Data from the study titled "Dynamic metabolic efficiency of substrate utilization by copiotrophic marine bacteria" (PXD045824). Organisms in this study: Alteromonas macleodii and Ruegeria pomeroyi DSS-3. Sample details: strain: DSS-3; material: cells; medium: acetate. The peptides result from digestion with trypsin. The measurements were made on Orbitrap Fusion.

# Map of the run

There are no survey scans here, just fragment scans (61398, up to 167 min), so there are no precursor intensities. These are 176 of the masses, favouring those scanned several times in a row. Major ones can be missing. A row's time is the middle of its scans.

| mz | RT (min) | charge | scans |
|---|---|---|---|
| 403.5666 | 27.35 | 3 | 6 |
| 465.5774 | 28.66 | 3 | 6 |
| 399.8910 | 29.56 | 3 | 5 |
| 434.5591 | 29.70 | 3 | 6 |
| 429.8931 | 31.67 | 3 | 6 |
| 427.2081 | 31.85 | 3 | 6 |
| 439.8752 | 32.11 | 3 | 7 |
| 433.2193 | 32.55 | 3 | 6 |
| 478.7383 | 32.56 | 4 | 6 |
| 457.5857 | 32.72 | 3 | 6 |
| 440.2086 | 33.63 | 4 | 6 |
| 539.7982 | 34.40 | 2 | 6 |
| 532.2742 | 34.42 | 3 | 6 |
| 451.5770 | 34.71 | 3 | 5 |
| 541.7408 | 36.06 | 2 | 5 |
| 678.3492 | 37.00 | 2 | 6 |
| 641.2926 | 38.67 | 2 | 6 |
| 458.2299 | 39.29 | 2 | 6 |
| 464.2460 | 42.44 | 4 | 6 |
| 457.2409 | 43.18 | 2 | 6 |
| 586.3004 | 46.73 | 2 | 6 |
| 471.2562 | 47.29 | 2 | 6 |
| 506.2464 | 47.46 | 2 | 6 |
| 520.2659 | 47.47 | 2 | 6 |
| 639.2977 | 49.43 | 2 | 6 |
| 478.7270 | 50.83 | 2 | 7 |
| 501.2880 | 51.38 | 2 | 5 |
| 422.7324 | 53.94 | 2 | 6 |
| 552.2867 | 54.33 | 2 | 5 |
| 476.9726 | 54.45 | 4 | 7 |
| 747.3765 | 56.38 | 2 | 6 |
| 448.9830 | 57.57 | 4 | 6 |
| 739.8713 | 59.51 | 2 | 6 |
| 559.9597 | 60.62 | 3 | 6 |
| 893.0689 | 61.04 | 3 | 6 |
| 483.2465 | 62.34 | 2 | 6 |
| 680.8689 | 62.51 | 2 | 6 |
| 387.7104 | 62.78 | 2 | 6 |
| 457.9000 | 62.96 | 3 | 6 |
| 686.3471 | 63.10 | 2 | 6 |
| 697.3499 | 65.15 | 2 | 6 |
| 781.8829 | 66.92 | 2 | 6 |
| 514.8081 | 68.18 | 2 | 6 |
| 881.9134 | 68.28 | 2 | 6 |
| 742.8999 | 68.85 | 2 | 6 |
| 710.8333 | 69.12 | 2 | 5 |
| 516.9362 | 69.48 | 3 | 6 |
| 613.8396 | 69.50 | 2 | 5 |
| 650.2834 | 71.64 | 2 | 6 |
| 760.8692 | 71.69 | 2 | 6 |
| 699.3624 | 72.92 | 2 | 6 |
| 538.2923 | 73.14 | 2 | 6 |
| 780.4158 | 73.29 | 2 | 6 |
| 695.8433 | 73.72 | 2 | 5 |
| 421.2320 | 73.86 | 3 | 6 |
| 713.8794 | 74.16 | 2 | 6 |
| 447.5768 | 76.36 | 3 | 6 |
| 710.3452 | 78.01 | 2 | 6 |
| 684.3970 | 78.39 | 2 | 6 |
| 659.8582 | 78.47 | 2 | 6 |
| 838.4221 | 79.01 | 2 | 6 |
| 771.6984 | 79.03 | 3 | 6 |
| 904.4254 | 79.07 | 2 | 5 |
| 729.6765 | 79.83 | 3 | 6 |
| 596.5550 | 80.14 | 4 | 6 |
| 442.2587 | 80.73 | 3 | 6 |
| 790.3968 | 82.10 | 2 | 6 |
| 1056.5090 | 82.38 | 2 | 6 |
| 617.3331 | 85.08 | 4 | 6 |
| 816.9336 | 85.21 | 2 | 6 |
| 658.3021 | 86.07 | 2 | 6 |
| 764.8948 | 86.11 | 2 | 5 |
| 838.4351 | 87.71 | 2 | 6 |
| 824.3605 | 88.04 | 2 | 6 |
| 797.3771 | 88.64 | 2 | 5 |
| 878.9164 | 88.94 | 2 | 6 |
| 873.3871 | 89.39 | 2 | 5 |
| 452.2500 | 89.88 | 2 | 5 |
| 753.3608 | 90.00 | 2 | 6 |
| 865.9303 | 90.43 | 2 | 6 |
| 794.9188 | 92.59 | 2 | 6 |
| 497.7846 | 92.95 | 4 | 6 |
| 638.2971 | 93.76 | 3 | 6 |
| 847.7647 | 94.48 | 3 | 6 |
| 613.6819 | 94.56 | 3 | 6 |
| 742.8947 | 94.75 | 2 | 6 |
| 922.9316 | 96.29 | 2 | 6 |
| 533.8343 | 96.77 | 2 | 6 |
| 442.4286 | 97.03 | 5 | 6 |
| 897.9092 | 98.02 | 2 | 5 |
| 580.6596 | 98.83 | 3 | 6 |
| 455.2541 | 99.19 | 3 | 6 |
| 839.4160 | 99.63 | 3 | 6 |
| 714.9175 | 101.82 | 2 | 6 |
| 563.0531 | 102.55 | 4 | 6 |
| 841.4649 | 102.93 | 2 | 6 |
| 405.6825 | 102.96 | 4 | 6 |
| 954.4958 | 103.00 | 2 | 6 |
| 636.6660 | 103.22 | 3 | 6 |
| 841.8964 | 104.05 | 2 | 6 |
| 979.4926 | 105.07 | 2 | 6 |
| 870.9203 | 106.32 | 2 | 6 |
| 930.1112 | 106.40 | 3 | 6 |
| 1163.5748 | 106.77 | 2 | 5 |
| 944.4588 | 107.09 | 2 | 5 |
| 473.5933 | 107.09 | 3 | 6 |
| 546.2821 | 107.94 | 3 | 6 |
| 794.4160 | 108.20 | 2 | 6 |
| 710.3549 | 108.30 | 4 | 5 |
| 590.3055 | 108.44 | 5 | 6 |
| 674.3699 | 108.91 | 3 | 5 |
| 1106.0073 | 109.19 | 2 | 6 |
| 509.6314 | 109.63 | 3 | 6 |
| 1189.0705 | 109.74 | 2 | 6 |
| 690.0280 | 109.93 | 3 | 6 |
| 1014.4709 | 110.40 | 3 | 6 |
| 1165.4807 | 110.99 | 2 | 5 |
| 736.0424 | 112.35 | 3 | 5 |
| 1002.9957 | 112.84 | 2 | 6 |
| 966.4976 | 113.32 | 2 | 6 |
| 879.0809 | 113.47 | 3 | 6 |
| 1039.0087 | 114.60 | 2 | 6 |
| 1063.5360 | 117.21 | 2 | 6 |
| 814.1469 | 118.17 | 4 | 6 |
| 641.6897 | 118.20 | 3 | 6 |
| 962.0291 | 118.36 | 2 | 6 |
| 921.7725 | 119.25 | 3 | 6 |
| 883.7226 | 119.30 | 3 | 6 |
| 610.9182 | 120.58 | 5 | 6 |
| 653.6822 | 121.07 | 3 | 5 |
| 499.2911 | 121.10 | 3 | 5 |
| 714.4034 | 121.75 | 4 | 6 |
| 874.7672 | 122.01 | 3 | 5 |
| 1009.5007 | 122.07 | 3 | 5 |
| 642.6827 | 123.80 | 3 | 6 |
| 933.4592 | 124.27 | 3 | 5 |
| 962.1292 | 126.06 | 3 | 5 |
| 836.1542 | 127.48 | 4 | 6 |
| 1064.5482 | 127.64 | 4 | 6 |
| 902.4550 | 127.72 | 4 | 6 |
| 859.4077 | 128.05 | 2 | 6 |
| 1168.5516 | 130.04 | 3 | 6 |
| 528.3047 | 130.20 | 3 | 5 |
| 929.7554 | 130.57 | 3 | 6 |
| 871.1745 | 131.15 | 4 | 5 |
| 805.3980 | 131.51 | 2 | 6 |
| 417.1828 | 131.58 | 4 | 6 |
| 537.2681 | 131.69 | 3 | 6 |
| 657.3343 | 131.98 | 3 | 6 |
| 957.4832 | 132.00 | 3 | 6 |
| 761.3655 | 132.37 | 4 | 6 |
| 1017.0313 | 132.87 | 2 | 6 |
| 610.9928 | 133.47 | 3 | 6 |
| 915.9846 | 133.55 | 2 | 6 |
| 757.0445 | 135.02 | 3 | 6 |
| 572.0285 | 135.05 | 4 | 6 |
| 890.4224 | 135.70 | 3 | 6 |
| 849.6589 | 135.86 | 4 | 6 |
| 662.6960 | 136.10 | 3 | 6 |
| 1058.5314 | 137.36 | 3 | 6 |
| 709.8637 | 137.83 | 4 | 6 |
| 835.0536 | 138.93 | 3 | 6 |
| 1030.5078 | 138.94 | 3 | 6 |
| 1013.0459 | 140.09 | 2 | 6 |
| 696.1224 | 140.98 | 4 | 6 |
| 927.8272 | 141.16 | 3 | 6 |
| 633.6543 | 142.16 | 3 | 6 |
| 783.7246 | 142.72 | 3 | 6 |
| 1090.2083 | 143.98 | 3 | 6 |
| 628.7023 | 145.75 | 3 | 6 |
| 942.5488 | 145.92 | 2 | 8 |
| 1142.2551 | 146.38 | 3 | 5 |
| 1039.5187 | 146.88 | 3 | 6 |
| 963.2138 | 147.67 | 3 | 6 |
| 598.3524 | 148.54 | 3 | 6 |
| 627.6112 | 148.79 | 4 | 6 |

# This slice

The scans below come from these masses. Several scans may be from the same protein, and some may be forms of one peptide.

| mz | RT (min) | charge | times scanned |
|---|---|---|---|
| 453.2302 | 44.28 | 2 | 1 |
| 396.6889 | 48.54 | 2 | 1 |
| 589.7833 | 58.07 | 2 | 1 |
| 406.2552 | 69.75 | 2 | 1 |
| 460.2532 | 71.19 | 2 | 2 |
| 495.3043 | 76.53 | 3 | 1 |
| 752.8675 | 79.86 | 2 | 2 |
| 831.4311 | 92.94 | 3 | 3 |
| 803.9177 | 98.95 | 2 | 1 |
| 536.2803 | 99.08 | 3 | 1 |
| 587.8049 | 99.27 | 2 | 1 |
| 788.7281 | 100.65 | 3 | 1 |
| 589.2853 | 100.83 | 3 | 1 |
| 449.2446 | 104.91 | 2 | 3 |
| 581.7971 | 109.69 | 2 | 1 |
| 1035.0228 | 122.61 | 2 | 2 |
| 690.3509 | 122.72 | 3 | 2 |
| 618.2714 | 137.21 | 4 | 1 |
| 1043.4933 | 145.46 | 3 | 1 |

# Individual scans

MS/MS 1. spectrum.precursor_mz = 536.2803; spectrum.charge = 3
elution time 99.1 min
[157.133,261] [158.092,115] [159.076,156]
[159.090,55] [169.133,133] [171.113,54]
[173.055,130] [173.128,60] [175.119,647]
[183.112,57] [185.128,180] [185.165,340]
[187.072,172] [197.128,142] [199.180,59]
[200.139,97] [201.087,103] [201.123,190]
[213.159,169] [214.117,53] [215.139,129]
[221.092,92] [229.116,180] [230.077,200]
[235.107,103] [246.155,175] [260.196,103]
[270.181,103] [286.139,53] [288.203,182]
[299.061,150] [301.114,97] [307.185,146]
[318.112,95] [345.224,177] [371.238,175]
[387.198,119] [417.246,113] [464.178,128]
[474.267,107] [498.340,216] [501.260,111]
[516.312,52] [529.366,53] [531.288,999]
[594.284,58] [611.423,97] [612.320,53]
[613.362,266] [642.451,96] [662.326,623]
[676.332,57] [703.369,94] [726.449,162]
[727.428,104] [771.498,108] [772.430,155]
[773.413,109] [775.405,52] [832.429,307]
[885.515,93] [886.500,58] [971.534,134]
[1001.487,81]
Call: LVYGAGDVGLMGEVAR
Match confidence: secure, 99%
From: Cytokinin riboside 5'-monophosphate phosphoribohydrolase (SPO2337, Q5LQZ5)
Labelled peaks:
| m/z | ion |
|---|---|
| 158.092 | y(1)-NH3 |
| 175.119 | y(1) |
| 185.165 | a(2) |
| 213.159 | b(2) |
| 246.155 | y(2) |
| 270.181 | int. VGL |
| 286.139 | int. GEV |
| 301.114 | int. GAGD |
| 318.112 | int. MGE |
| 345.224 | y(3) |
| 474.267 | y(4) |
| 531.288 | y(5) |
| 662.326 | y(6) |
| 676.332 | b(7) |
| 775.405 | b(8) |
| 832.429 | b(9) |

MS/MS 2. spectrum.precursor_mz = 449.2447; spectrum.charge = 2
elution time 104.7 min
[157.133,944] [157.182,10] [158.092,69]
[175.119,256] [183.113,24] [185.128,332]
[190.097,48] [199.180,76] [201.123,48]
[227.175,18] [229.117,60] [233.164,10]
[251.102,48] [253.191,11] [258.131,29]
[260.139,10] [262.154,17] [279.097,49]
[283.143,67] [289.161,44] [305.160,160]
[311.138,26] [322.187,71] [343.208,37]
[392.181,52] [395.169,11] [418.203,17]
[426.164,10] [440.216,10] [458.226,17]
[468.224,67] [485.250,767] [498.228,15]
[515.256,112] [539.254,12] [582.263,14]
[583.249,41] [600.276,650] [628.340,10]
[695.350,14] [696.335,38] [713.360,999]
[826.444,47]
Call: ALLDYFR
Match confidence: secure, 99%
From: Oxidoreductase, FAD-binding protein (SPOA0208, Q5LL21)
Labelled peaks:
| m/z | ion |
|---|---|
| 157.133 | a(2) |
| 158.092 | y(1)-NH3 |
| 175.119 | y(1) |
| 185.128 | b(2) |
| 199.180 | int. LL-CO |
| 201.123 | int. LD-CO |
| 227.175 | int. LL |
| 229.117 | int. LD |
| 251.102 | int. DY-CO |
| 279.097 | int. DY |
| 283.143 | int. YF-CO |
| 305.160 | y(2)-NH3 |
| 311.138 | int. YF |
| 322.187 | y(2) |
| 392.181 | int. LDY |
| 426.164 | int. DYF |
| 468.224 | y(3)-NH3 |
| 485.250 | y(3) |
| 582.263 | y(4)-H2O |
| 583.249 | y(4)-NH3 |
| 600.276 | y(4) |
| 695.350 | y(5)-H2O |
| 696.335 | y(5)-NH3 |
| 713.360 | y(5) |
| 826.444 | y(6) |
Likely interfering peptide: TADLGIFLPENR (3+, m/z 449.24): y(2) 289.161, y(3) 418.203, b(5) 458.226, y(4) 515.256, y(5) 628.340

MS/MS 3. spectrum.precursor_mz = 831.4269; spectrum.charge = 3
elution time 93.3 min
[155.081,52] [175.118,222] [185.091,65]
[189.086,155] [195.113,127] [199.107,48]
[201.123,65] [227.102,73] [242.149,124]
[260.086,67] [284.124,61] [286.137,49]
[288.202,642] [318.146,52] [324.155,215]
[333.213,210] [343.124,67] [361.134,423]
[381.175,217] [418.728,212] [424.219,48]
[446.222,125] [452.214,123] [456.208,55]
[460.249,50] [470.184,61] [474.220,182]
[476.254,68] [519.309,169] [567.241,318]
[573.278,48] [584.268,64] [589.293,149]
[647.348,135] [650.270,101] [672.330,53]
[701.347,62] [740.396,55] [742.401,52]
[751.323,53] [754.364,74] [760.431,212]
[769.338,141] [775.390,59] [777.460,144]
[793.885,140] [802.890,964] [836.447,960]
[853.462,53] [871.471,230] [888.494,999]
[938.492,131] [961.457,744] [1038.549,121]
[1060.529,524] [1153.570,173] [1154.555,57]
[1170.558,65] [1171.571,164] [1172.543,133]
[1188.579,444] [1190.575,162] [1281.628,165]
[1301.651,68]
Call: KGVQFSLQPPEGADTTPGYSVSVK
Match confidence: probable, 90%
From: Uncharacterized protein (SPO3652, Q5LMB1)
Labelled peaks:
| m/z | ion |
|---|---|
| 284.124 | int. PEG |
| 318.146 | int. PGY |
| 324.155 | int. PPE |
| 333.213 | y(3) |
| 381.175 | int. PPEG |
| 418.728 | y(8) 2+ |
| 452.214 | int. QPPE |
| 460.249 | y(9)-H2O 2+ |
| 470.184 | int. PEGAD |
| 519.309 | y(5) |
| 567.241 | int. PPEGAD |
| 647.348 | b(6) |
| 754.364 | y(15) 2+ |
| 760.431 | b(7) |
| 793.885 | y(16)-H2O 2+ |
| 802.890 | y(16) 2+ |
| 836.447 | y(8) |
| 871.471 | b(8)-NH3 |
| 888.494 | b(8) |
| 1038.549 | y(10) |
| 1153.570 | y(11) |
| 1281.628 | y(13) |

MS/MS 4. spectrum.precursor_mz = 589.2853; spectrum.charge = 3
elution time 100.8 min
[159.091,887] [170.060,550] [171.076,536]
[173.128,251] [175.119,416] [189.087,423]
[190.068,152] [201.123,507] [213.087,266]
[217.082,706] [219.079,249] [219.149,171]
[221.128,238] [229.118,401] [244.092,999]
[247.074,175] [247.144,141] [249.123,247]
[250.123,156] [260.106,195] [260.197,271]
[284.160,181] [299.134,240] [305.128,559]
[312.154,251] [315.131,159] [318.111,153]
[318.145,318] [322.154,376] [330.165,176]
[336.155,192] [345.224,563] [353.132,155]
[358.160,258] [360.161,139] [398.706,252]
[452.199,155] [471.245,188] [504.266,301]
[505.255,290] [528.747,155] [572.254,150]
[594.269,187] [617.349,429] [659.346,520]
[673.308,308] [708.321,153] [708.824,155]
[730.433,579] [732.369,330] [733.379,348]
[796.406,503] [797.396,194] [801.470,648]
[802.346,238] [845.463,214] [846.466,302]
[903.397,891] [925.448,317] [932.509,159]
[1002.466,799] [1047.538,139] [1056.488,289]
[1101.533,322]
Call: TDLSTFVVTETMHER
Match confidence: secure, 99%
From: Cytokinin riboside 5'-monophosphate phosphoribohydrolase (SPO2337, Q5LQZ5)
Labelled peaks:
| m/z | ion |
|---|---|
| 175.119 | y(1) |
| 189.087 | a(2) |
| 217.082 | b(2) |
| 312.154 | b(3)-H2O |
| 318.145 | int. STF-H2O |
| 330.165 | b(3) |
| 336.155 | int. STF |
| 452.199 | y(7) 2+ |
| 572.254 | y(4) |
| 673.308 | y(5) |
| 802.346 | y(6) |
| 903.397 | y(7) |
| 1002.466 | y(8) |
| 1101.533 | y(9) |
Likely interfering peptide: GADMALLDEIK (2+, m/z 588.30): b(3) 244.092, y(2) 260.197, y(4) 504.266, y(5) 617.349, y(6) 730.433, y(7) 801.470, y(8) 932.509, y(9) 1047.538

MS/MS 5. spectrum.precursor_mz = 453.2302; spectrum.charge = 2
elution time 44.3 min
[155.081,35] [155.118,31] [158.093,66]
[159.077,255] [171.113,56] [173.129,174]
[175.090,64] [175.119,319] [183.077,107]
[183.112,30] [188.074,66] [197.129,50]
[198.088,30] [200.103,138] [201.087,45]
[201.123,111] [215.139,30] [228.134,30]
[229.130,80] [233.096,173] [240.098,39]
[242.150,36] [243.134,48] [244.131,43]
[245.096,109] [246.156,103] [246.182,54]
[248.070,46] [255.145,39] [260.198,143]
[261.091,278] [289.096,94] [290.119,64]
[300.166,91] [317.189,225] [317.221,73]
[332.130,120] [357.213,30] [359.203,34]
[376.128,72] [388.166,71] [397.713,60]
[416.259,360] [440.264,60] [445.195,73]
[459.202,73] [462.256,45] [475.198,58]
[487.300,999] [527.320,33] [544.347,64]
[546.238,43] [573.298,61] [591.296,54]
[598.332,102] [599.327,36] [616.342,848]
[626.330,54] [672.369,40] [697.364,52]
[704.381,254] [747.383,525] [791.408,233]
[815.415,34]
Call: SAMEAVAAR
Match confidence: secure, 99%
From: Sarcosine oxidase, gamma subunit family (SPO1747, Q5LSM0)
Labelled peaks:
| m/z | ion |
|---|---|
| 158.093 | y(1)-NH3 |
| 159.077 | b(2) |
| 171.113 | int. AV |
| 175.119 | y(1) |
| 183.077 | int. EA-H2O |
| 201.087 | int. EA |
| 229.130 | y(2)-NH3 |
| 233.096 | int. ME-CO |
| 242.150 | int. AVA |
| 246.156 | y(2) |
| 261.091 | int. ME |
| 290.119 | b(3) |
| 300.166 | y(3)-NH3 |
| 317.189 | y(3) |
| 332.130 | int. AME |
| 416.259 | y(4) |
| 487.300 | y(5) |
| 598.332 | y(6)-H2O |
| 616.342 | y(6) |
| 747.383 | y(7) |
Likely interfering peptide: LSC[Carbamidomethyl]QVAVK (2+, m/z 452.75): b(2) 201.123, y(2) 246.182, y(3) 317.221, y(5) 544.347, y(6) 704.381, y(7) 791.408

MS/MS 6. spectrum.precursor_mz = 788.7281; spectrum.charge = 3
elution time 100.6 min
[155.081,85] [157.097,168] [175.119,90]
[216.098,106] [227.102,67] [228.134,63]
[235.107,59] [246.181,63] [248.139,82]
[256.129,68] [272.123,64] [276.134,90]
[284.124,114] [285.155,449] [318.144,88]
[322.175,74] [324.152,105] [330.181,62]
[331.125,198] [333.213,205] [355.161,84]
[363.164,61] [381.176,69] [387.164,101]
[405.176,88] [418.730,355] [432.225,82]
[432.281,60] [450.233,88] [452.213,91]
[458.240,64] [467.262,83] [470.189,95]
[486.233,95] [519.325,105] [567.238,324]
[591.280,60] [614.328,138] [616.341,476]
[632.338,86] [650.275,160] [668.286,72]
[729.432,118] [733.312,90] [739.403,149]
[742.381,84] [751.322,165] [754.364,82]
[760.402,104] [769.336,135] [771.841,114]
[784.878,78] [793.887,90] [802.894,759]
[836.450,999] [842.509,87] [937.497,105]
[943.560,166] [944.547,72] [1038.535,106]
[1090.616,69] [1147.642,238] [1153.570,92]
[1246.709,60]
Relative to scan 3, this peptide measures about 128.10 Da lighter. Recurring here: that scan's y(3), y(8), y(8) 2+, y(11), y(15) 2+ and y(16) 2+. Moved by the same mass: that scan's b(7) to 632.338 (b(6) here), b(8) to 760.402 (b(7) here).
Call: GVQFSLQPPEGADTTPGYSVSVK
Match confidence: secure, 99%
From: Uncharacterized protein (SPO3652, Q5LMB1)
Labelled peaks:
| m/z | ion |
|---|---|
| 155.081 | int. PG |
| 157.097 | b(2) |
| 227.102 | int. PE |
| 228.134 | int. VQ |
| 235.107 | int. FS |
| 246.181 | y(2) |
| 248.139 | int. QF-CO |
| 256.129 | int. TPG |
| 276.134 | int. QF |
| 284.124 | int. PEG |
| 285.155 | b(3) |
| 318.144 | int. PGY |
| 333.213 | y(3) |
| 355.161 | int. PEGA |
| 363.164 | int. QFS |
| 381.176 | int. PPEG |
| 405.176 | int. PGYS |
| 418.730 | y(8) 2+ |
| 432.225 | b(4) |
| 432.281 | y(4) |
| 452.213 | int. QPPE |
| 470.189 | int. PEGAD |
| 567.238 | int. PPEGAD |
| 591.280 | int. PGYSVS |
| 614.328 | b(6)-H2O |
| 632.338 | b(6) |
| 739.403 | y(7) |
| 742.381 | b(7)-H2O |
| 754.364 | y(15) 2+ |
| 760.402 | b(7) |
| 793.887 | y(16)-H2O 2+ |
| 802.894 | y(16) 2+ |
| 836.450 | y(8) |
| 937.497 | y(9) |
| 1153.570 | y(11) |

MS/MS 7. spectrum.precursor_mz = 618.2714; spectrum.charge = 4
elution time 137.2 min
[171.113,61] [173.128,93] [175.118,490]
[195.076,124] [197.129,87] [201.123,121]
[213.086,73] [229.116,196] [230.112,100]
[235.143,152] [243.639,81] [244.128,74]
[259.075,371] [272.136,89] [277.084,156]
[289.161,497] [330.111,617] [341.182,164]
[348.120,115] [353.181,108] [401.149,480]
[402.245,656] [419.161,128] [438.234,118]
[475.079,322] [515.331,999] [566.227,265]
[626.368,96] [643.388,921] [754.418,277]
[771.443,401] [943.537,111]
Call: no reliable match

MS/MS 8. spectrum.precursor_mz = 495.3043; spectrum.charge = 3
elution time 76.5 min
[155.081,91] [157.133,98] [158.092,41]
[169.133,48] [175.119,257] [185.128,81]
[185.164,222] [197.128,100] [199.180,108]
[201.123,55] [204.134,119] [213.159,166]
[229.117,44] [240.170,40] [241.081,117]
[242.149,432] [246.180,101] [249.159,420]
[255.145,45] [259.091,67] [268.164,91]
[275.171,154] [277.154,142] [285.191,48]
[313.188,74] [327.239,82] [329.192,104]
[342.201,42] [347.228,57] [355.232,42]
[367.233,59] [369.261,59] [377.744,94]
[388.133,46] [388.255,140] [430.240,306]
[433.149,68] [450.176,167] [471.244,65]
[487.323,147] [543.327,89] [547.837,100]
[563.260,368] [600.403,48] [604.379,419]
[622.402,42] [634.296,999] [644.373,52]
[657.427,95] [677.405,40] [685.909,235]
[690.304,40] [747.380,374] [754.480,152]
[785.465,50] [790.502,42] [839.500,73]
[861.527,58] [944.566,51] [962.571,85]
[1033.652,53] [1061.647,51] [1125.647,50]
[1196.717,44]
Call: IYLVRPVGPAATVK
Match confidence: probable, 90%
From: Uncharacterized protein (SPO3652, Q5LMB1)
Labelled peaks:
| m/z | ion |
|---|---|
| 201.123 | y(4)-NH3 2+ |
| 246.180 | y(2) |
| 249.159 | a(2) |
| 277.154 | b(2) |
| 313.188 | y(7)-H2O 2+ |
| 347.228 | y(3) |
| 369.261 | int. LVR |
| 547.837 | y(11) 2+ |
| 604.379 | y(12) 2+ |
| 685.909 | y(13) 2+ |
| 839.500 | y(9) |
Likely interfering peptide: IVEEEQPGIVLAGK (3+, m/z 494.61): y(2) 204.134, b(2) 213.159, y(3) 275.171, b(3) 342.201, y(4) 388.255, b(4) 471.244, y(5) 487.323, y(6) 600.403, y(7) 657.427, y(8) 754.480

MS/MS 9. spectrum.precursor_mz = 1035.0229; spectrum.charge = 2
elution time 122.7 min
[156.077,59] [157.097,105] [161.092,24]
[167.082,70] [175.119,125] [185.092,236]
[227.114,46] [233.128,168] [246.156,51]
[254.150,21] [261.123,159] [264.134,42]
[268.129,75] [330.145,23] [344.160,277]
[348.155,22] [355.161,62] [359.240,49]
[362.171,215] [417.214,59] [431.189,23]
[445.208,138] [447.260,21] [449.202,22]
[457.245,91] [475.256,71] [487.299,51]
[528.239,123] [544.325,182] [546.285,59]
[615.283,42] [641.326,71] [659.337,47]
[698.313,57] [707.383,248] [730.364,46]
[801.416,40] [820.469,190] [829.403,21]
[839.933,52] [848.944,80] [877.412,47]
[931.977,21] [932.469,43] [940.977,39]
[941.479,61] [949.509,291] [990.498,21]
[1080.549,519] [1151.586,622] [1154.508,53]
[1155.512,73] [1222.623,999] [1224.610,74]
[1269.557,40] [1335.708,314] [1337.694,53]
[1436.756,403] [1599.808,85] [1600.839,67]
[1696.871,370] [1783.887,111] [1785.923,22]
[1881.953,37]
Call: TSPSPYTIAAMEIYGGAIAR
Match confidence: secure, 99%
From: Oxidoreductase, FAD-binding protein (SPOA0208, Q5LL21)
Labelled peaks:
| m/z | ion |
|---|---|
| 157.097 | int. SP-CO |
| 161.092 | a(2) |
| 167.082 | int. SP-H2O |
| 175.119 | y(1) |
| 185.092 | int. SP |
| 233.128 | int. PY-CO |
| 246.156 | y(2) |
| 261.123 | int. PY |
| 268.129 | b(3)-H2O |
| 330.145 | int. SPY-H2O |
| 344.160 | int. PYT-H2O |
| 348.155 | int. SPY |
| 355.161 | b(4)-H2O |
| 359.240 | y(3) |
| 362.171 | int. PYT |
| 445.208 | int. PSPY |
| 449.202 | int. SPYT |
| 475.256 | int. PYTI |
| 487.299 | y(5) |
| 544.325 | y(6) |
| 615.283 | b(6)-H2O |
| 659.337 | int. PSPYTI |
| 707.383 | y(7) |
| 820.469 | y(8) |
| 829.403 | b(8)-H2O |
| 839.933 | y(16)-H2O 2+ |
| 848.944 | y(16) 2+ |
| 931.977 | y(18)-H2O 2+ |
| 940.977 | y(18) 2+ |
| 941.479 | y(18) 2+ M+1 |
| 949.509 | y(9) |
| 1080.549 | y(10) |
| 1151.586 | y(11) |
| 1222.623 | y(12) |
| 1335.708 | y(13) |
| 1436.756 | y(14) |
| 1599.808 | y(15) |
| 1696.871 | y(16) |

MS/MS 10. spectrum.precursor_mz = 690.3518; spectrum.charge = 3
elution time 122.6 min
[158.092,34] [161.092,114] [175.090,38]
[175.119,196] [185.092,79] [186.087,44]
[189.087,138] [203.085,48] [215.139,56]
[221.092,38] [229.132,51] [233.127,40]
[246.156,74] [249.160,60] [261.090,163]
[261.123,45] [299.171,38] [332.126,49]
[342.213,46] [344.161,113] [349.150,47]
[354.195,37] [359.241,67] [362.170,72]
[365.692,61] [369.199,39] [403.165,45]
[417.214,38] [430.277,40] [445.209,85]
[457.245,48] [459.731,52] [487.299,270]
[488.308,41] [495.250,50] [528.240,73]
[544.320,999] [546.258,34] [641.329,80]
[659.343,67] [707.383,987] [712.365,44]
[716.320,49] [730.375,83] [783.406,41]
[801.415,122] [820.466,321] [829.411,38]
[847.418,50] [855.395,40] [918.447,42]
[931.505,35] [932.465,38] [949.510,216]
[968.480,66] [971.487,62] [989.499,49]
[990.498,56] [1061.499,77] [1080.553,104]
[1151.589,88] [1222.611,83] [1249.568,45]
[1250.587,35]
The same neutral mass as scan 9, in a different charge state and at about the same time. The peaks in common include scan 9's y(3), y(5), y(6), y(7), y(8), y(9), y(10) and y(11).
Call: TSPSPYTIAAMEIYGGAIAR
Match confidence: secure, 99%
From: Oxidoreductase, FAD-binding protein (SPOA0208, Q5LL21)
Labelled peaks:
| m/z | ion |
|---|---|
| 158.092 | y(1)-NH3 |
| 161.092 | a(2) |
| 175.090 | int. AM-CO |
| 175.119 | y(1) |
| 185.092 | int. SP |
| 186.087 | int. GGA |
| 189.087 | b(2) |
| 203.085 | int. AM |
| 215.139 | int. TI |
| 221.092 | int. YG |
| 229.132 | y(2)-NH3 |
| 233.127 | int. PY-CO |
| 246.156 | y(2) |
| 261.090 | int. ME |
| 261.123 | int. PY |
| 299.171 | int. GGAI |
| 332.126 | int. AME |
| 342.213 | y(3)-NH3 |
| 344.161 | int. PYT-H2O |
| 349.150 | int. YGGA |
| 354.195 | y(7) 2+ |
| 359.241 | y(3) |
| 362.170 | int. PYT |
| 403.165 | int. AAME |
| 430.277 | y(4) |
| 445.209 | int. PSPY |
| 487.299 | y(5) |
| 544.320 | y(6) |
| 546.258 | int. PSPYT |
| 659.343 | int. PSPYTI |
| 707.383 | y(7) |
| 716.320 | b(7)-H2O |
| 820.466 | y(8) |
| 829.411 | b(8)-H2O |
| 847.418 | b(8) |
| 931.505 | y(9)-H2O |
| 949.510 | y(9) |
| 971.487 | b(10)-H2O |
| 989.499 | b(10) |
| 990.498 | b(10) M+1 |
| 1080.553 | y(10) |
| 1151.589 | y(11) |
| 1249.568 | b(12) |

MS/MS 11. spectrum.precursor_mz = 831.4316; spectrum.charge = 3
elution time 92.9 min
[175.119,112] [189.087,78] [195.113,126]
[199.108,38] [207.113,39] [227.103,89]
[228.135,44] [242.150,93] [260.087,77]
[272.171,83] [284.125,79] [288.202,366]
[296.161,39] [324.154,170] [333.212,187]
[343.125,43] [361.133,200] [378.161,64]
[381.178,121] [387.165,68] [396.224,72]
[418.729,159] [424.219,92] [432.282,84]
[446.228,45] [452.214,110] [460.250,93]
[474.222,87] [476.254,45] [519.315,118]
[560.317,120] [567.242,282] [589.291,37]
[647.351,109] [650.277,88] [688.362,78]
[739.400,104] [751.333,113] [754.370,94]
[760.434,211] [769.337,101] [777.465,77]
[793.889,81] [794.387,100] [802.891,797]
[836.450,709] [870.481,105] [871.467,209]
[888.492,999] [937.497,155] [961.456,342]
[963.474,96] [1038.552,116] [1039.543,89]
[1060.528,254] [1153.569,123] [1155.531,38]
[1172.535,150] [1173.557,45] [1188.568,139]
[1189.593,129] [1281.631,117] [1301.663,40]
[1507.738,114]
Same precursor as scan 3 and at about the same time. The peaks in common include that scan's y(5), y(8), y(8) 2+, y(10), y(11), y(13), y(15) 2+ and y(16) 2+.
Call: KGVQFSLQPPEGADTTPGYSVSVK
Match confidence: probable, 90%
From: Uncharacterized protein (SPO3652, Q5LMB1)
Labelled peaks:
| m/z | ion |
|---|---|
| 195.113 | int. PP |
| 199.108 | int. TP |
| 227.103 | int. PE |
| 228.135 | int. VQ |
| 242.150 | int. LQ |
| 284.125 | int. PEG |
| 324.154 | int. PPE |
| 333.212 | y(3) |
| 381.178 | int. PPEG |
| 396.224 | b(4)-NH3 |
| 418.729 | y(8) 2+ |
| 432.282 | y(4) |
| 452.214 | int. QPPE |
| 460.250 | y(9)-H2O 2+ |
| 519.315 | y(5) |
| 560.317 | b(5) |
| 567.242 | int. PPEGAD |
| 647.351 | b(6) |
| 739.400 | y(7) |
| 754.370 | y(15) 2+ |
| 760.434 | b(7) |
| 793.889 | y(16)-H2O 2+ |
| 794.387 | y(16)-NH3 2+ |
| 802.891 | y(16) 2+ |
| 836.450 | y(8) |
| 870.481 | b(8)-H2O |
| 871.467 | b(8)-NH3 |
| 888.492 | b(8) |
| 937.497 | y(9) |
| 1038.552 | y(10) |
| 1153.569 | y(11) |
| 1281.631 | y(13) |
| 1507.738 | y(15) |
Likely interfering peptide: TSGDIQVEGSVEGDIR (2+, m/z 831.40): y(1) 175.119, b(2) 189.087, y(2) 288.202, b(4) 361.133, b(5) 474.222, y(5) 589.291, y(6) 688.362, y(9) 961.456, y(10) 1060.528, y(12) 1301.663

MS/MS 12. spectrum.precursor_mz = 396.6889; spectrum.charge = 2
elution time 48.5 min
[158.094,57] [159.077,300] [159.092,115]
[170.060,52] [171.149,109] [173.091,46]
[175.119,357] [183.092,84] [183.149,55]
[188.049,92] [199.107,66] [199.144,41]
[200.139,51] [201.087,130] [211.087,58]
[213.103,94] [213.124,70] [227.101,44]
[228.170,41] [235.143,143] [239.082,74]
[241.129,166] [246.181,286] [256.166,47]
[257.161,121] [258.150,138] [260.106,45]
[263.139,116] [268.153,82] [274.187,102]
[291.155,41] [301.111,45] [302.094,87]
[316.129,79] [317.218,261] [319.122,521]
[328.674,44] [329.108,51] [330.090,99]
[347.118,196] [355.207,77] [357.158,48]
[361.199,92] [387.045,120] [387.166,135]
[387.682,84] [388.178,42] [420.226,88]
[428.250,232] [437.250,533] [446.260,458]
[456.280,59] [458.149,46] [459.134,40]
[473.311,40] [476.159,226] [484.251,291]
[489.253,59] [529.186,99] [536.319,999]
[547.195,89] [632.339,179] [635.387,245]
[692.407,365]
Call: not identified

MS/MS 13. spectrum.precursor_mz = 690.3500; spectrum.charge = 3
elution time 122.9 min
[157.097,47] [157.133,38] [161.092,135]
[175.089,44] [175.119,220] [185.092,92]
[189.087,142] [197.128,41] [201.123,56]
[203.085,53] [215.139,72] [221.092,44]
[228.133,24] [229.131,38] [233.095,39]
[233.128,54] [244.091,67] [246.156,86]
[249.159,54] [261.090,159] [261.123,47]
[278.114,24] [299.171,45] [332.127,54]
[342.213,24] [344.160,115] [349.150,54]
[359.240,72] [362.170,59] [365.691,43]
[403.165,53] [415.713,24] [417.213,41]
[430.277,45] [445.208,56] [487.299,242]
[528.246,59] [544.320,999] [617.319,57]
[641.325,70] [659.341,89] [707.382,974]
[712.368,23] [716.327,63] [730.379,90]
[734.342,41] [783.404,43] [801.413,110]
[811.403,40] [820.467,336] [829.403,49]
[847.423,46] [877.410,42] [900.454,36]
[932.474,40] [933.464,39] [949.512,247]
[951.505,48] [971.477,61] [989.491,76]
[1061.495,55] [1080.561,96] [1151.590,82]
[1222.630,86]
Same neutral mass as scan 9, at another charge and at about the same time. Recurring here: that scan's y(5), y(6), y(7), y(8), y(9), y(10), y(11) and y(12).
Call: TSPSPYTIAAMEIYGGAIAR
Match confidence: secure, 99%
From: Oxidoreductase, FAD-binding protein (SPOA0208, Q5LL21)
Labelled peaks:
| m/z | ion |
|---|---|
| 157.097 | int. SP-CO |
| 161.092 | a(2) |
| 175.089 | int. AM-CO |
| 175.119 | y(1) |
| 185.092 | int. SP |
| 189.087 | b(2) |
| 197.128 | int. TI-H2O |
| 203.085 | int. AM |
| 215.139 | int. TI |
| 221.092 | int. YG |
| 229.131 | y(2)-NH3 |
| 233.095 | int. ME-CO |
| 233.128 | int. PY-CO |
| 246.156 | y(2) |
| 261.090 | int. ME |
| 261.123 | int. PY |
| 278.114 | int. YGG |
| 299.171 | int. GGAI |
| 332.127 | int. AME |
| 342.213 | y(3)-NH3 |
| 344.160 | int. PYT-H2O |
| 349.150 | int. YGGA |
| 359.240 | y(3) |
| 362.170 | int. PYT |
| 403.165 | int. AAME |
| 430.277 | y(4) |
| 445.208 | int. PSPY |
| 487.299 | y(5) |
| 544.320 | y(6) |
| 659.341 | int. PSPYTI |
| 707.382 | y(7) |
| 716.327 | b(7)-H2O |
| 734.342 | b(7) |
| 820.467 | y(8) |
| 829.403 | b(8)-H2O |
| 847.423 | b(8) |
| 900.454 | b(9)-H2O |
| 949.512 | y(9) |
| 971.477 | b(10)-H2O |
| 989.491 | b(10) |
| 1080.561 | y(10) |
| 1151.590 | y(11) |
| 1222.630 | y(12) |

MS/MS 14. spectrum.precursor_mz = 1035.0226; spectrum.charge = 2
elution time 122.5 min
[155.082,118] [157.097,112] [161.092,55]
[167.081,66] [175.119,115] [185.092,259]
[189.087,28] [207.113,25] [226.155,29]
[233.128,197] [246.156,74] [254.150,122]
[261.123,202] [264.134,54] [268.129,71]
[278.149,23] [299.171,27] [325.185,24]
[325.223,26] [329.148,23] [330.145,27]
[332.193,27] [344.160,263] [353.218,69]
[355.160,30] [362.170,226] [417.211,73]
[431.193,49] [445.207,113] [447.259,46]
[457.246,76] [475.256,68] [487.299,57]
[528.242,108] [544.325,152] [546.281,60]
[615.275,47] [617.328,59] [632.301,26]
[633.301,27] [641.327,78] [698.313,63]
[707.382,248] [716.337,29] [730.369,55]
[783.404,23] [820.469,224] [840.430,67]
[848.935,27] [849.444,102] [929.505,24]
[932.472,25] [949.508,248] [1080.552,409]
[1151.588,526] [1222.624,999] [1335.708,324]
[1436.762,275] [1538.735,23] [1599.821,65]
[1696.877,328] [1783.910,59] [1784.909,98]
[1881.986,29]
Same precursor as scan 9 and at about the same time. Shared peaks include scan 9's y(10), y(11), y(12), y(13), y(14), y(15), y(16) and y(16) 2+.
Call: TSPSPYTIAAMEIYGGAIAR
Match confidence: secure, 99%
From: Oxidoreductase, FAD-binding protein (SPOA0208, Q5LL21)
Labelled peaks:
| m/z | ion |
|---|---|
| 157.097 | int. SP-CO |
| 161.092 | a(2) |
| 167.081 | int. SP-H2O |
| 175.119 | y(1) |
| 185.092 | int. SP |
| 189.087 | b(2) |
| 233.128 | int. PY-CO |
| 246.156 | y(2) |
| 261.123 | int. PY |
| 268.129 | b(3)-H2O |
| 299.171 | int. GGAI |
| 344.160 | int. PYT-H2O |
| 355.160 | b(4)-H2O |
| 362.170 | int. PYT |
| 445.207 | int. PSPY |
| 475.256 | int. PYTI |
| 487.299 | y(5) |
| 544.325 | y(6) |
| 615.275 | b(6)-H2O |
| 617.328 | int. PYTIAA |
| 707.382 | y(7) |
| 820.469 | y(8) |
| 840.430 | y(16)-NH3 2+ |
| 848.935 | y(16) 2+ |
| 949.508 | y(9) |
| 1080.552 | y(10) |
| 1151.588 | y(11) |
| 1222.624 | y(12) |
| 1335.708 | y(13) |
| 1436.762 | y(14) |
| 1599.821 | y(15) |
| 1696.877 | y(16) |
| 1783.910 | y(17) |
| 1784.909 | y(17) M+1 |

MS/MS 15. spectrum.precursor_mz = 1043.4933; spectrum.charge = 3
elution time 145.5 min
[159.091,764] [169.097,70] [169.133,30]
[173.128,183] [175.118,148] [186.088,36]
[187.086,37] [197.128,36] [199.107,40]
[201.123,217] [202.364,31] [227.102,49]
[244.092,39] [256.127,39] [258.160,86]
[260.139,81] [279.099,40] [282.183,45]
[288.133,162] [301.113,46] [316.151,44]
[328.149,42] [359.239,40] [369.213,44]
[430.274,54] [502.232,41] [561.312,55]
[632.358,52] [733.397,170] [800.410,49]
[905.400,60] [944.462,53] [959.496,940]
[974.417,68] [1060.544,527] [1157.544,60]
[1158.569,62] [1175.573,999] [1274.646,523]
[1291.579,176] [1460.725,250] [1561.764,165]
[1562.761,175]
Call: TVDQGFADASLADYLTWVDTPETAMAALR
Match confidence: probable, 90%
From: Cytokinin riboside 5'-monophosphate phosphoribohydrolase (SPO2337, Q5LQZ5)
Labelled peaks:
| m/z | ion |
|---|---|
| 159.091 | immonium W |
| 173.128 | a(2) |
| 175.118 | y(1) |
| 186.088 | int. QG |
| 199.107 | int. TP |
| 201.123 | b(2) |
| 227.102 | int. PE |
| 244.092 | int. DQ |
| 260.139 | int. TW-CO |
| 279.099 | int. DY |
| 288.133 | int. TW |
| 301.113 | int. DQG |
| 316.151 | b(3) |
| 328.149 | int. TPE |
| 359.239 | y(3) |
| 430.274 | y(4) |
| 502.232 | int. TWVD |
| 561.312 | y(5) |
| 632.358 | y(6) |
| 733.397 | y(7) |
| 905.400 | b(9) |
| 959.496 | y(9) |
| 974.417 | b(10)-H2O |
| 1060.544 | y(10) |
| 1157.544 | y(11)-H2O |
| 1175.573 | y(11) |
| 1274.646 | y(12) |
| 1291.579 | b(13) |
| 1460.725 | y(13) |
| 1561.764 | y(14) |
| 1562.761 | y(14) M+1 |

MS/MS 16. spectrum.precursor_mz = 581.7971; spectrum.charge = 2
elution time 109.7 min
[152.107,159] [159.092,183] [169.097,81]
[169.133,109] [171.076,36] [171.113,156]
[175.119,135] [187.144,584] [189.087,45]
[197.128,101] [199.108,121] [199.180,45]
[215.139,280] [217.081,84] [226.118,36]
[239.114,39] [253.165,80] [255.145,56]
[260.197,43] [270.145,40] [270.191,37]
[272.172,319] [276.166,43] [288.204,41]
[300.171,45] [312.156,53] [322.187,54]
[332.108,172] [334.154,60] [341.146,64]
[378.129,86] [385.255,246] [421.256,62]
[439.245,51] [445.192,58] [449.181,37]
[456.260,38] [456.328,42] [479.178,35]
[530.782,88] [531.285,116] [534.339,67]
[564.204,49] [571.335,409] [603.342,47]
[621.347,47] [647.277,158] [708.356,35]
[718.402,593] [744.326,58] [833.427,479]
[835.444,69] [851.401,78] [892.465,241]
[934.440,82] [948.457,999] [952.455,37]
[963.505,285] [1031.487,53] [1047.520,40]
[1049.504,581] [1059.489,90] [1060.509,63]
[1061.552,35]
Call: LTDDFWLRP
Match confidence: secure, 99%
From: Uncharacterized protein (SPO3652, Q5LMB1)
Labelled peaks:
| m/z | ion |
|---|---|
| 159.092 | immonium W |
| 187.144 | a(2) |
| 189.087 | int. TD-CO |
| 197.128 | b(2)-H2O |
| 215.139 | b(2) |
| 217.081 | int. TD |
| 255.145 | y(2)-NH3 |
| 270.191 | int. LR |
| 272.172 | y(2) |
| 300.171 | int. WL |
| 312.156 | b(3)-H2O |
| 332.108 | int. TDD |
| 334.154 | int. FW |
| 378.129 | int. DDF |
| 385.255 | y(3) |
| 445.192 | b(4) |
| 449.181 | int. DFW |
| 479.178 | int. TDDF |
| 564.204 | int. DDFW |
| 571.335 | y(4) |
| 603.342 | int. FWLR |
| 718.402 | y(5) |
| 833.427 | y(6) |
| 948.457 | y(7) |
| 1031.487 | y(8)-H2O |
| 1047.520 | b(8) |
| 1049.504 | y(8) |

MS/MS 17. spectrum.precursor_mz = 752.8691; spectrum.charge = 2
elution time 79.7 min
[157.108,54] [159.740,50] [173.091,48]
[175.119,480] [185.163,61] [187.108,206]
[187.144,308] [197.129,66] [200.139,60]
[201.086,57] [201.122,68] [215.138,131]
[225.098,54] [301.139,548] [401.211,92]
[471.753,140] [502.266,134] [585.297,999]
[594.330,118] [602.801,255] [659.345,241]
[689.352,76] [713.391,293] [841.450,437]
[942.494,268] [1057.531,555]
Call: ADLFDTGAKPSPER at M+1
Match confidence: probable, 90%
From: Replication-associated recombination protein A (SPO0515, Q5LW28)
Labelled peaks:
| m/z | ion |
|---|---|
| 157.108 | y(1)-H2O |
| 175.119 | y(1) |
| 200.139 | int. AK |
| 401.211 | y(3) |
| 471.753 | y(9) 2+ |
| 585.297 | y(5) |
| 602.801 | y(11) 2+ |
| 659.345 | y(12) 2+ |
| 713.391 | y(6) |
| 841.450 | y(8) |
| 942.494 | y(9) |
| 1057.531 | y(10) |

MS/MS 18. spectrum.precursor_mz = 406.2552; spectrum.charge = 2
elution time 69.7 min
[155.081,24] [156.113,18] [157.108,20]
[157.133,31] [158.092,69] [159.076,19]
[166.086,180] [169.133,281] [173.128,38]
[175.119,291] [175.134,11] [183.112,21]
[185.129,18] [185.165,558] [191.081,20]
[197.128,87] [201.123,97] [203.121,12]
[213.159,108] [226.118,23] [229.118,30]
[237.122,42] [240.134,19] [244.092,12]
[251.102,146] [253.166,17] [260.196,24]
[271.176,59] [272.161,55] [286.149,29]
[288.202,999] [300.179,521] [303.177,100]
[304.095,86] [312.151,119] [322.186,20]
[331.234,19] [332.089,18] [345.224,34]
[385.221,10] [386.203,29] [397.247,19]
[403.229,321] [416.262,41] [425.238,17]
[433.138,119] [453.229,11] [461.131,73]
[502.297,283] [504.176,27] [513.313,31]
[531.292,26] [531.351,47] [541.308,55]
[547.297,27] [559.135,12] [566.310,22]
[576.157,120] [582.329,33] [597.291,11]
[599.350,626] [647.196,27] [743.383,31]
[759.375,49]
Call: LVPVDLR
Match confidence: secure, 99%
From: Sarcosine oxidase, gamma subunit family (SPO1747, Q5LSM0)
Labelled peaks:
| m/z | ion |
|---|---|
| 157.108 | y(1)-H2O |
| 158.092 | y(1)-NH3 |
| 169.133 | int. VP-CO |
| 175.119 | y(1) |
| 185.165 | a(2) |
| 197.128 | int. VP |
| 201.123 | int. DL-CO |
| 213.159 | b(2) |
| 229.118 | int. DL |
| 271.176 | y(2)-NH3 |
| 288.202 | y(2) |
| 300.179 | y(5) 2+ |
| 385.221 | y(3)-H2O |
| 386.203 | y(3)-NH3 |
| 397.247 | precursor-H2O 2+ |
| 403.229 | y(3) |
| 425.238 | int. PVDL |
| 502.297 | y(4) |
| 582.329 | y(5)-NH3 |
| 599.350 | y(5) |

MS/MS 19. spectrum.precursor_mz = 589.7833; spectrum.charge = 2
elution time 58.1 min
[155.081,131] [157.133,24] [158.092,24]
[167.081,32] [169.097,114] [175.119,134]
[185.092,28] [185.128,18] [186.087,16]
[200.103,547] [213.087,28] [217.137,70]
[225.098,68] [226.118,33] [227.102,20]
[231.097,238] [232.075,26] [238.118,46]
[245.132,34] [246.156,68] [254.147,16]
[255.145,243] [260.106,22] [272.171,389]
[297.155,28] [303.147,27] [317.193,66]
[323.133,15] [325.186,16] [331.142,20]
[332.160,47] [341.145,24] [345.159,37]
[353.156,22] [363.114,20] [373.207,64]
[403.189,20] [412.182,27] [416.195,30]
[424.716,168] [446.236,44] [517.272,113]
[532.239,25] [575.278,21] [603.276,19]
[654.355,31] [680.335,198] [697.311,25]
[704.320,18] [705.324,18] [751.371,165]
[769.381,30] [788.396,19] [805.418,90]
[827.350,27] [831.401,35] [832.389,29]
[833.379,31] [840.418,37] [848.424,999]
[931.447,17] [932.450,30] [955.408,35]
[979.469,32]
Call: AGAMPAYAEAAR
Match confidence: secure, 99%
From: Cytokinin riboside 5'-monophosphate phosphoribohydrolase (SPO2337, Q5LQZ5)
Labelled peaks:
| m/z | ion |
|---|---|
| 158.092 | y(1)-NH3 |
| 169.097 | int. PA |
| 175.119 | y(1) |
| 200.103 | b(3) |
| 246.156 | y(2) |
| 260.106 | int. GAM |
| 303.147 | a(4) |
| 317.193 | y(3) |
| 331.142 | b(4) |
| 332.160 | y(6)-NH3 2+ |
| 424.716 | y(8) 2+ |
| 446.236 | y(4) |
| 517.272 | y(5) |
| 532.239 | int. PAYAE |
| 603.276 | int. PAYAEA |
| 680.335 | y(6) |
| 751.371 | y(7) |
| 831.401 | y(8)-NH3 |
| 848.424 | y(8) |
| 979.469 | y(9) |
Likely interfering peptide: DPQADGLPDPR (2+, m/z 590.78): b(2) 213.087, y(2) 272.171, b(3) 341.145, b(4) 412.182, y(6) 654.355, b(7) 697.311, y(7) 769.381, y(8) 840.418

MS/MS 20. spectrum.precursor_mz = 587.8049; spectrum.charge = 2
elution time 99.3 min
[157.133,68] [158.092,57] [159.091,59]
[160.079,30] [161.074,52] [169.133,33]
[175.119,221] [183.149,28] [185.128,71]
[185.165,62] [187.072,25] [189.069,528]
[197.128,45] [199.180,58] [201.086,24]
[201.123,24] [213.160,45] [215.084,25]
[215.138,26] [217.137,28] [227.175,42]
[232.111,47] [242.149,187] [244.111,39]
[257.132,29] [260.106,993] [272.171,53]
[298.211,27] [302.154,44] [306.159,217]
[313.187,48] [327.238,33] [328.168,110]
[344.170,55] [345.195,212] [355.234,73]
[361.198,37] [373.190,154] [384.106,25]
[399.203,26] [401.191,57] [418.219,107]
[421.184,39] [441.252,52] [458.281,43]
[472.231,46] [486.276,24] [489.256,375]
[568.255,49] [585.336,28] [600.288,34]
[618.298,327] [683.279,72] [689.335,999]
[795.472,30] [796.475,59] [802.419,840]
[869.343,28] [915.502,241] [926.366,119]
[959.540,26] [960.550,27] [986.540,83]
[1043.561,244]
Call: MGALLAEAGWR
Match confidence: secure, 99%
From: Cytokinin riboside 5'-monophosphate phosphoribohydrolase (SPO2337, Q5LQZ5)
Labelled peaks:
| m/z | ion |
|---|---|
| 157.133 | int. AL-CO |
| 158.092 | y(1)-NH3 |
| 159.091 | immonium W |
| 161.074 | a(2) |
| 175.119 | y(1) |
| 185.128 | int. AL |
| 189.069 | b(2) |
| 199.180 | int. LL-CO |
| 201.086 | int. AE |
| 227.175 | int. LL |
| 232.111 | a(3) |
| 242.149 | int. GAL |
| 260.106 | b(3) |
| 298.211 | int. ALL |
| 344.170 | y(2)-NH3 |
| 345.195 | a(4) |
| 355.234 | int. GALL |
| 361.198 | y(2) |
| 373.190 | b(4) |
| 401.191 | y(3)-NH3 |
| 418.219 | y(3) |
| 458.281 | a(5) |
| 472.231 | y(4)-NH3 |
| 486.276 | b(5) |
| 489.256 | y(4) |
| 600.288 | y(5)-H2O |
| 618.298 | y(5) |
| 689.335 | y(6) |
| 802.419 | y(7) |
| 915.502 | y(8) |
| 986.540 | y(9) |
| 1043.561 | y(10) |

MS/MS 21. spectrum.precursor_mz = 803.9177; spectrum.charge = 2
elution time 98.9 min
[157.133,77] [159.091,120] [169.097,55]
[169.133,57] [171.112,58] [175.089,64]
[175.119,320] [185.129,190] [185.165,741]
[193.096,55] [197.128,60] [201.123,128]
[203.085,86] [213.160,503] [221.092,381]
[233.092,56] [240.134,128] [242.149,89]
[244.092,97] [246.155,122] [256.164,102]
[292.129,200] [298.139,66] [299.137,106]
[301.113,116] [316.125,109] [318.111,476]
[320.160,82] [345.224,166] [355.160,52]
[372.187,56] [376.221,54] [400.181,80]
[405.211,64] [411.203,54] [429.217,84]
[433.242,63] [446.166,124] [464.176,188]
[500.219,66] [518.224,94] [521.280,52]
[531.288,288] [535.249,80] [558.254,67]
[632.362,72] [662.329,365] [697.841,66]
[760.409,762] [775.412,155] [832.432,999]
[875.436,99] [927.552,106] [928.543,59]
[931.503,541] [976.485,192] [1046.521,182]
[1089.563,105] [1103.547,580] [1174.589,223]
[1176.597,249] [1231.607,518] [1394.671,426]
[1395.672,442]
The same neutral mass as scan 1, at another charge and at about the same time. Recurring here: that scan's b(2), y(1), y(2), y(3), y(5) and y(6).
Call: LVYGAGDVGLMGEVAR
Match confidence: secure, 99%
From: Cytokinin riboside 5'-monophosphate phosphoribohydrolase (SPO2337, Q5LQZ5)
Labelled peaks:
| m/z | ion |
|---|---|
| 171.112 | int. GL |
| 175.119 | y(1) |
| 185.165 | a(2) |
| 193.096 | int. YG-CO |
| 213.160 | b(2) |
| 221.092 | int. YG |
| 244.092 | int. AGD |
| 246.155 | y(2) |
| 292.129 | int. YGA |
| 301.113 | int. GAGD |
| 320.160 | int. VYG |
| 345.224 | y(3) |
| 376.221 | b(3) |
| 433.242 | b(4) |
| 531.288 | y(5) |
| 662.329 | y(6) |
| 697.841 | y(14) 2+ |
| 931.503 | y(9) |
| 1046.521 | y(10) |
| 1103.547 | y(11) |
| 1174.589 | y(12) |
| 1231.607 | y(13) |
| 1394.671 | y(14) |
| 1395.672 | y(14) M+1 |
Likely interfering peptide: MADLSLTDPAAFQAR (2+, m/z 803.89): b(2) 203.085, b(3) 318.111, b(5) 518.224, y(4) 521.280, y(7) 760.409, y(8) 875.436, y(9) 976.485, y(10) 1089.563, y(11) 1176.597

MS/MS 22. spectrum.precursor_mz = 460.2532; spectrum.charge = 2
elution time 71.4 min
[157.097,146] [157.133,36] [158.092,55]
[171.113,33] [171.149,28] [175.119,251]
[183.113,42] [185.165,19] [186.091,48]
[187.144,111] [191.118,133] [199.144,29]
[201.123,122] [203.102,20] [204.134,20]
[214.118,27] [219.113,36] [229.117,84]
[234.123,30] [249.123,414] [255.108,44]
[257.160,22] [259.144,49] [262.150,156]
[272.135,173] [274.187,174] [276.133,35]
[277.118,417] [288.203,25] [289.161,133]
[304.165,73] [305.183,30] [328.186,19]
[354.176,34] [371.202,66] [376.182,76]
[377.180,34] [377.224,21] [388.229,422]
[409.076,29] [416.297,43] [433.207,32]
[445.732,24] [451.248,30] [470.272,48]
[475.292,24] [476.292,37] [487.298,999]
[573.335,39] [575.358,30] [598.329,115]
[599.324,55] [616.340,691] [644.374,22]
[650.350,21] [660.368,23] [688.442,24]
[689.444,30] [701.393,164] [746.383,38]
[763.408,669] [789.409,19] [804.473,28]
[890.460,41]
Call: GVFEVVNR
Match confidence: secure, 99%
From: Uncharacterized protein (SPO3652, Q5LMB1)
Labelled peaks:
| m/z | ion |
|---|---|
| 157.097 | b(2) |
| 158.092 | y(1)-NH3 |
| 171.149 | int. VV-CO |
| 175.119 | y(1) |
| 199.144 | int. VV |
| 201.123 | int. EV-CO |
| 214.118 | int. VN |
| 229.117 | int. EV |
| 249.123 | int. FE-CO |
| 272.135 | y(2)-NH3 |
| 277.118 | int. FE |
| 289.161 | y(2) |
| 304.165 | b(3) |
| 328.186 | int. EVV |
| 371.202 | y(3)-NH3 |
| 388.229 | y(3) |
| 433.207 | b(4) |
| 451.248 | precursor-H2O 2+ |
| 470.272 | y(4)-NH3 |
| 487.298 | y(4) |
| 598.329 | y(5)-H2O |
| 616.340 | y(5) |
| 746.383 | y(6)-NH3 |
| 763.408 | y(6) |
Likely interfering peptide: AFGAAIDVR (2+, m/z 460.25): b(2) 219.113, y(2) 274.187, b(3) 276.133, y(5) 573.335, y(6) 644.374, y(7) 701.393

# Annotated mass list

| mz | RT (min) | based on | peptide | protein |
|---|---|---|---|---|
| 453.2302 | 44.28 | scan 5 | SAMEAVAAR | Sarcosine oxidase, gamma subunit family (Q5LSM0) |
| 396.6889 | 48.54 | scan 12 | not assigned | - |
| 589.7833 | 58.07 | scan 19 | AGAMPAYAEAAR | Cytokinin riboside 5'-monophosphate phosphoribohydrolase (Q5LQZ5) |
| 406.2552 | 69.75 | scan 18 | LVPVDLR | Sarcosine oxidase, gamma subunit family (Q5LSM0) |
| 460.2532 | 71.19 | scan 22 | GVFEVVNR | Uncharacterized protein (Q5LMB1) |
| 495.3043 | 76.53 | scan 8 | IYLVRPVGPAATVK | Uncharacterized protein (Q5LMB1) |
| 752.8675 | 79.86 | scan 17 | ADLFDTGAKPSPER at M+1 | Replication-associated recombination protein A (Q5LW28) |
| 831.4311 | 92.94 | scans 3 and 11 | KGVQFSLQPPEGADTTPGYSVSVK | Uncharacterized protein (Q5LMB1) |
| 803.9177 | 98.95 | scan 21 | LVYGAGDVGLMGEVAR | Cytokinin riboside 5'-monophosphate phosphoribohydrolase (Q5LQZ5) |
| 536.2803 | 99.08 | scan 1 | LVYGAGDVGLMGEVAR | Cytokinin riboside 5'-monophosphate phosphoribohydrolase (Q5LQZ5) |
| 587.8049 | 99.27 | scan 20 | MGALLAEAGWR | Cytokinin riboside 5'-monophosphate phosphoribohydrolase (Q5LQZ5) |
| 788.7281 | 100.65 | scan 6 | GVQFSLQPPEGADTTPGYSVSVK | Uncharacterized protein (Q5LMB1) |
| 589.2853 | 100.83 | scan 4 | TDLSTFVVTETMHER | Cytokinin riboside 5'-monophosphate phosphoribohydrolase (Q5LQZ5) |
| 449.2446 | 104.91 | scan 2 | ALLDYFR | Oxidoreductase, FAD-binding protein (Q5LL21) |
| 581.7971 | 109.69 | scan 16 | LTDDFWLRP | Uncharacterized protein (Q5LMB1) |
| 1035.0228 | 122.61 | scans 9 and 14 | TSPSPYTIAAMEIYGGAIAR | Oxidoreductase, FAD-binding protein (Q5LL21) |
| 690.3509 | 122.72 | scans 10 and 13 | TSPSPYTIAAMEIYGGAIAR | Oxidoreductase, FAD-binding protein (Q5LL21) |
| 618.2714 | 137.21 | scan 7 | not assigned | - |
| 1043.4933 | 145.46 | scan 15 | TVDQGFADASLADYLTWVDTPETAMAALR | Cytokinin riboside 5'-monophosphate phosphoribohydrolase (Q5LQZ5) |

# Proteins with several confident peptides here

- Scans 1, 4, 15, 19, 20 and 21: 5 peptides of Cytokinin riboside 5'-monophosphate phosphoribohydrolase (SPO2337, Q5LQZ5). These scans cover residues 14-25, 27-53, 78-92 and 151-179 of its 183 residues.
- Scans 2, 9, 10, 13 and 14: 2 peptides of Oxidoreductase, FAD-binding protein (SPOA0208, Q5LL21). These scans cover residues 380-406 of its 528 residues.
- Scans 3, 6, 8, 11, 16 and 22: 5 peptides of Uncharacterized protein (SPO3652, Q5LMB1). These scans cover residues 76-83, 111-124, 127-150 and 169-177 of its 177 residues.
- Scans 5 and 18: 2 peptides of Sarcosine oxidase, gamma subunit family (SPO1747, Q5LSM0). These scans cover residues 127-133 and 180-188 of its 189 residues.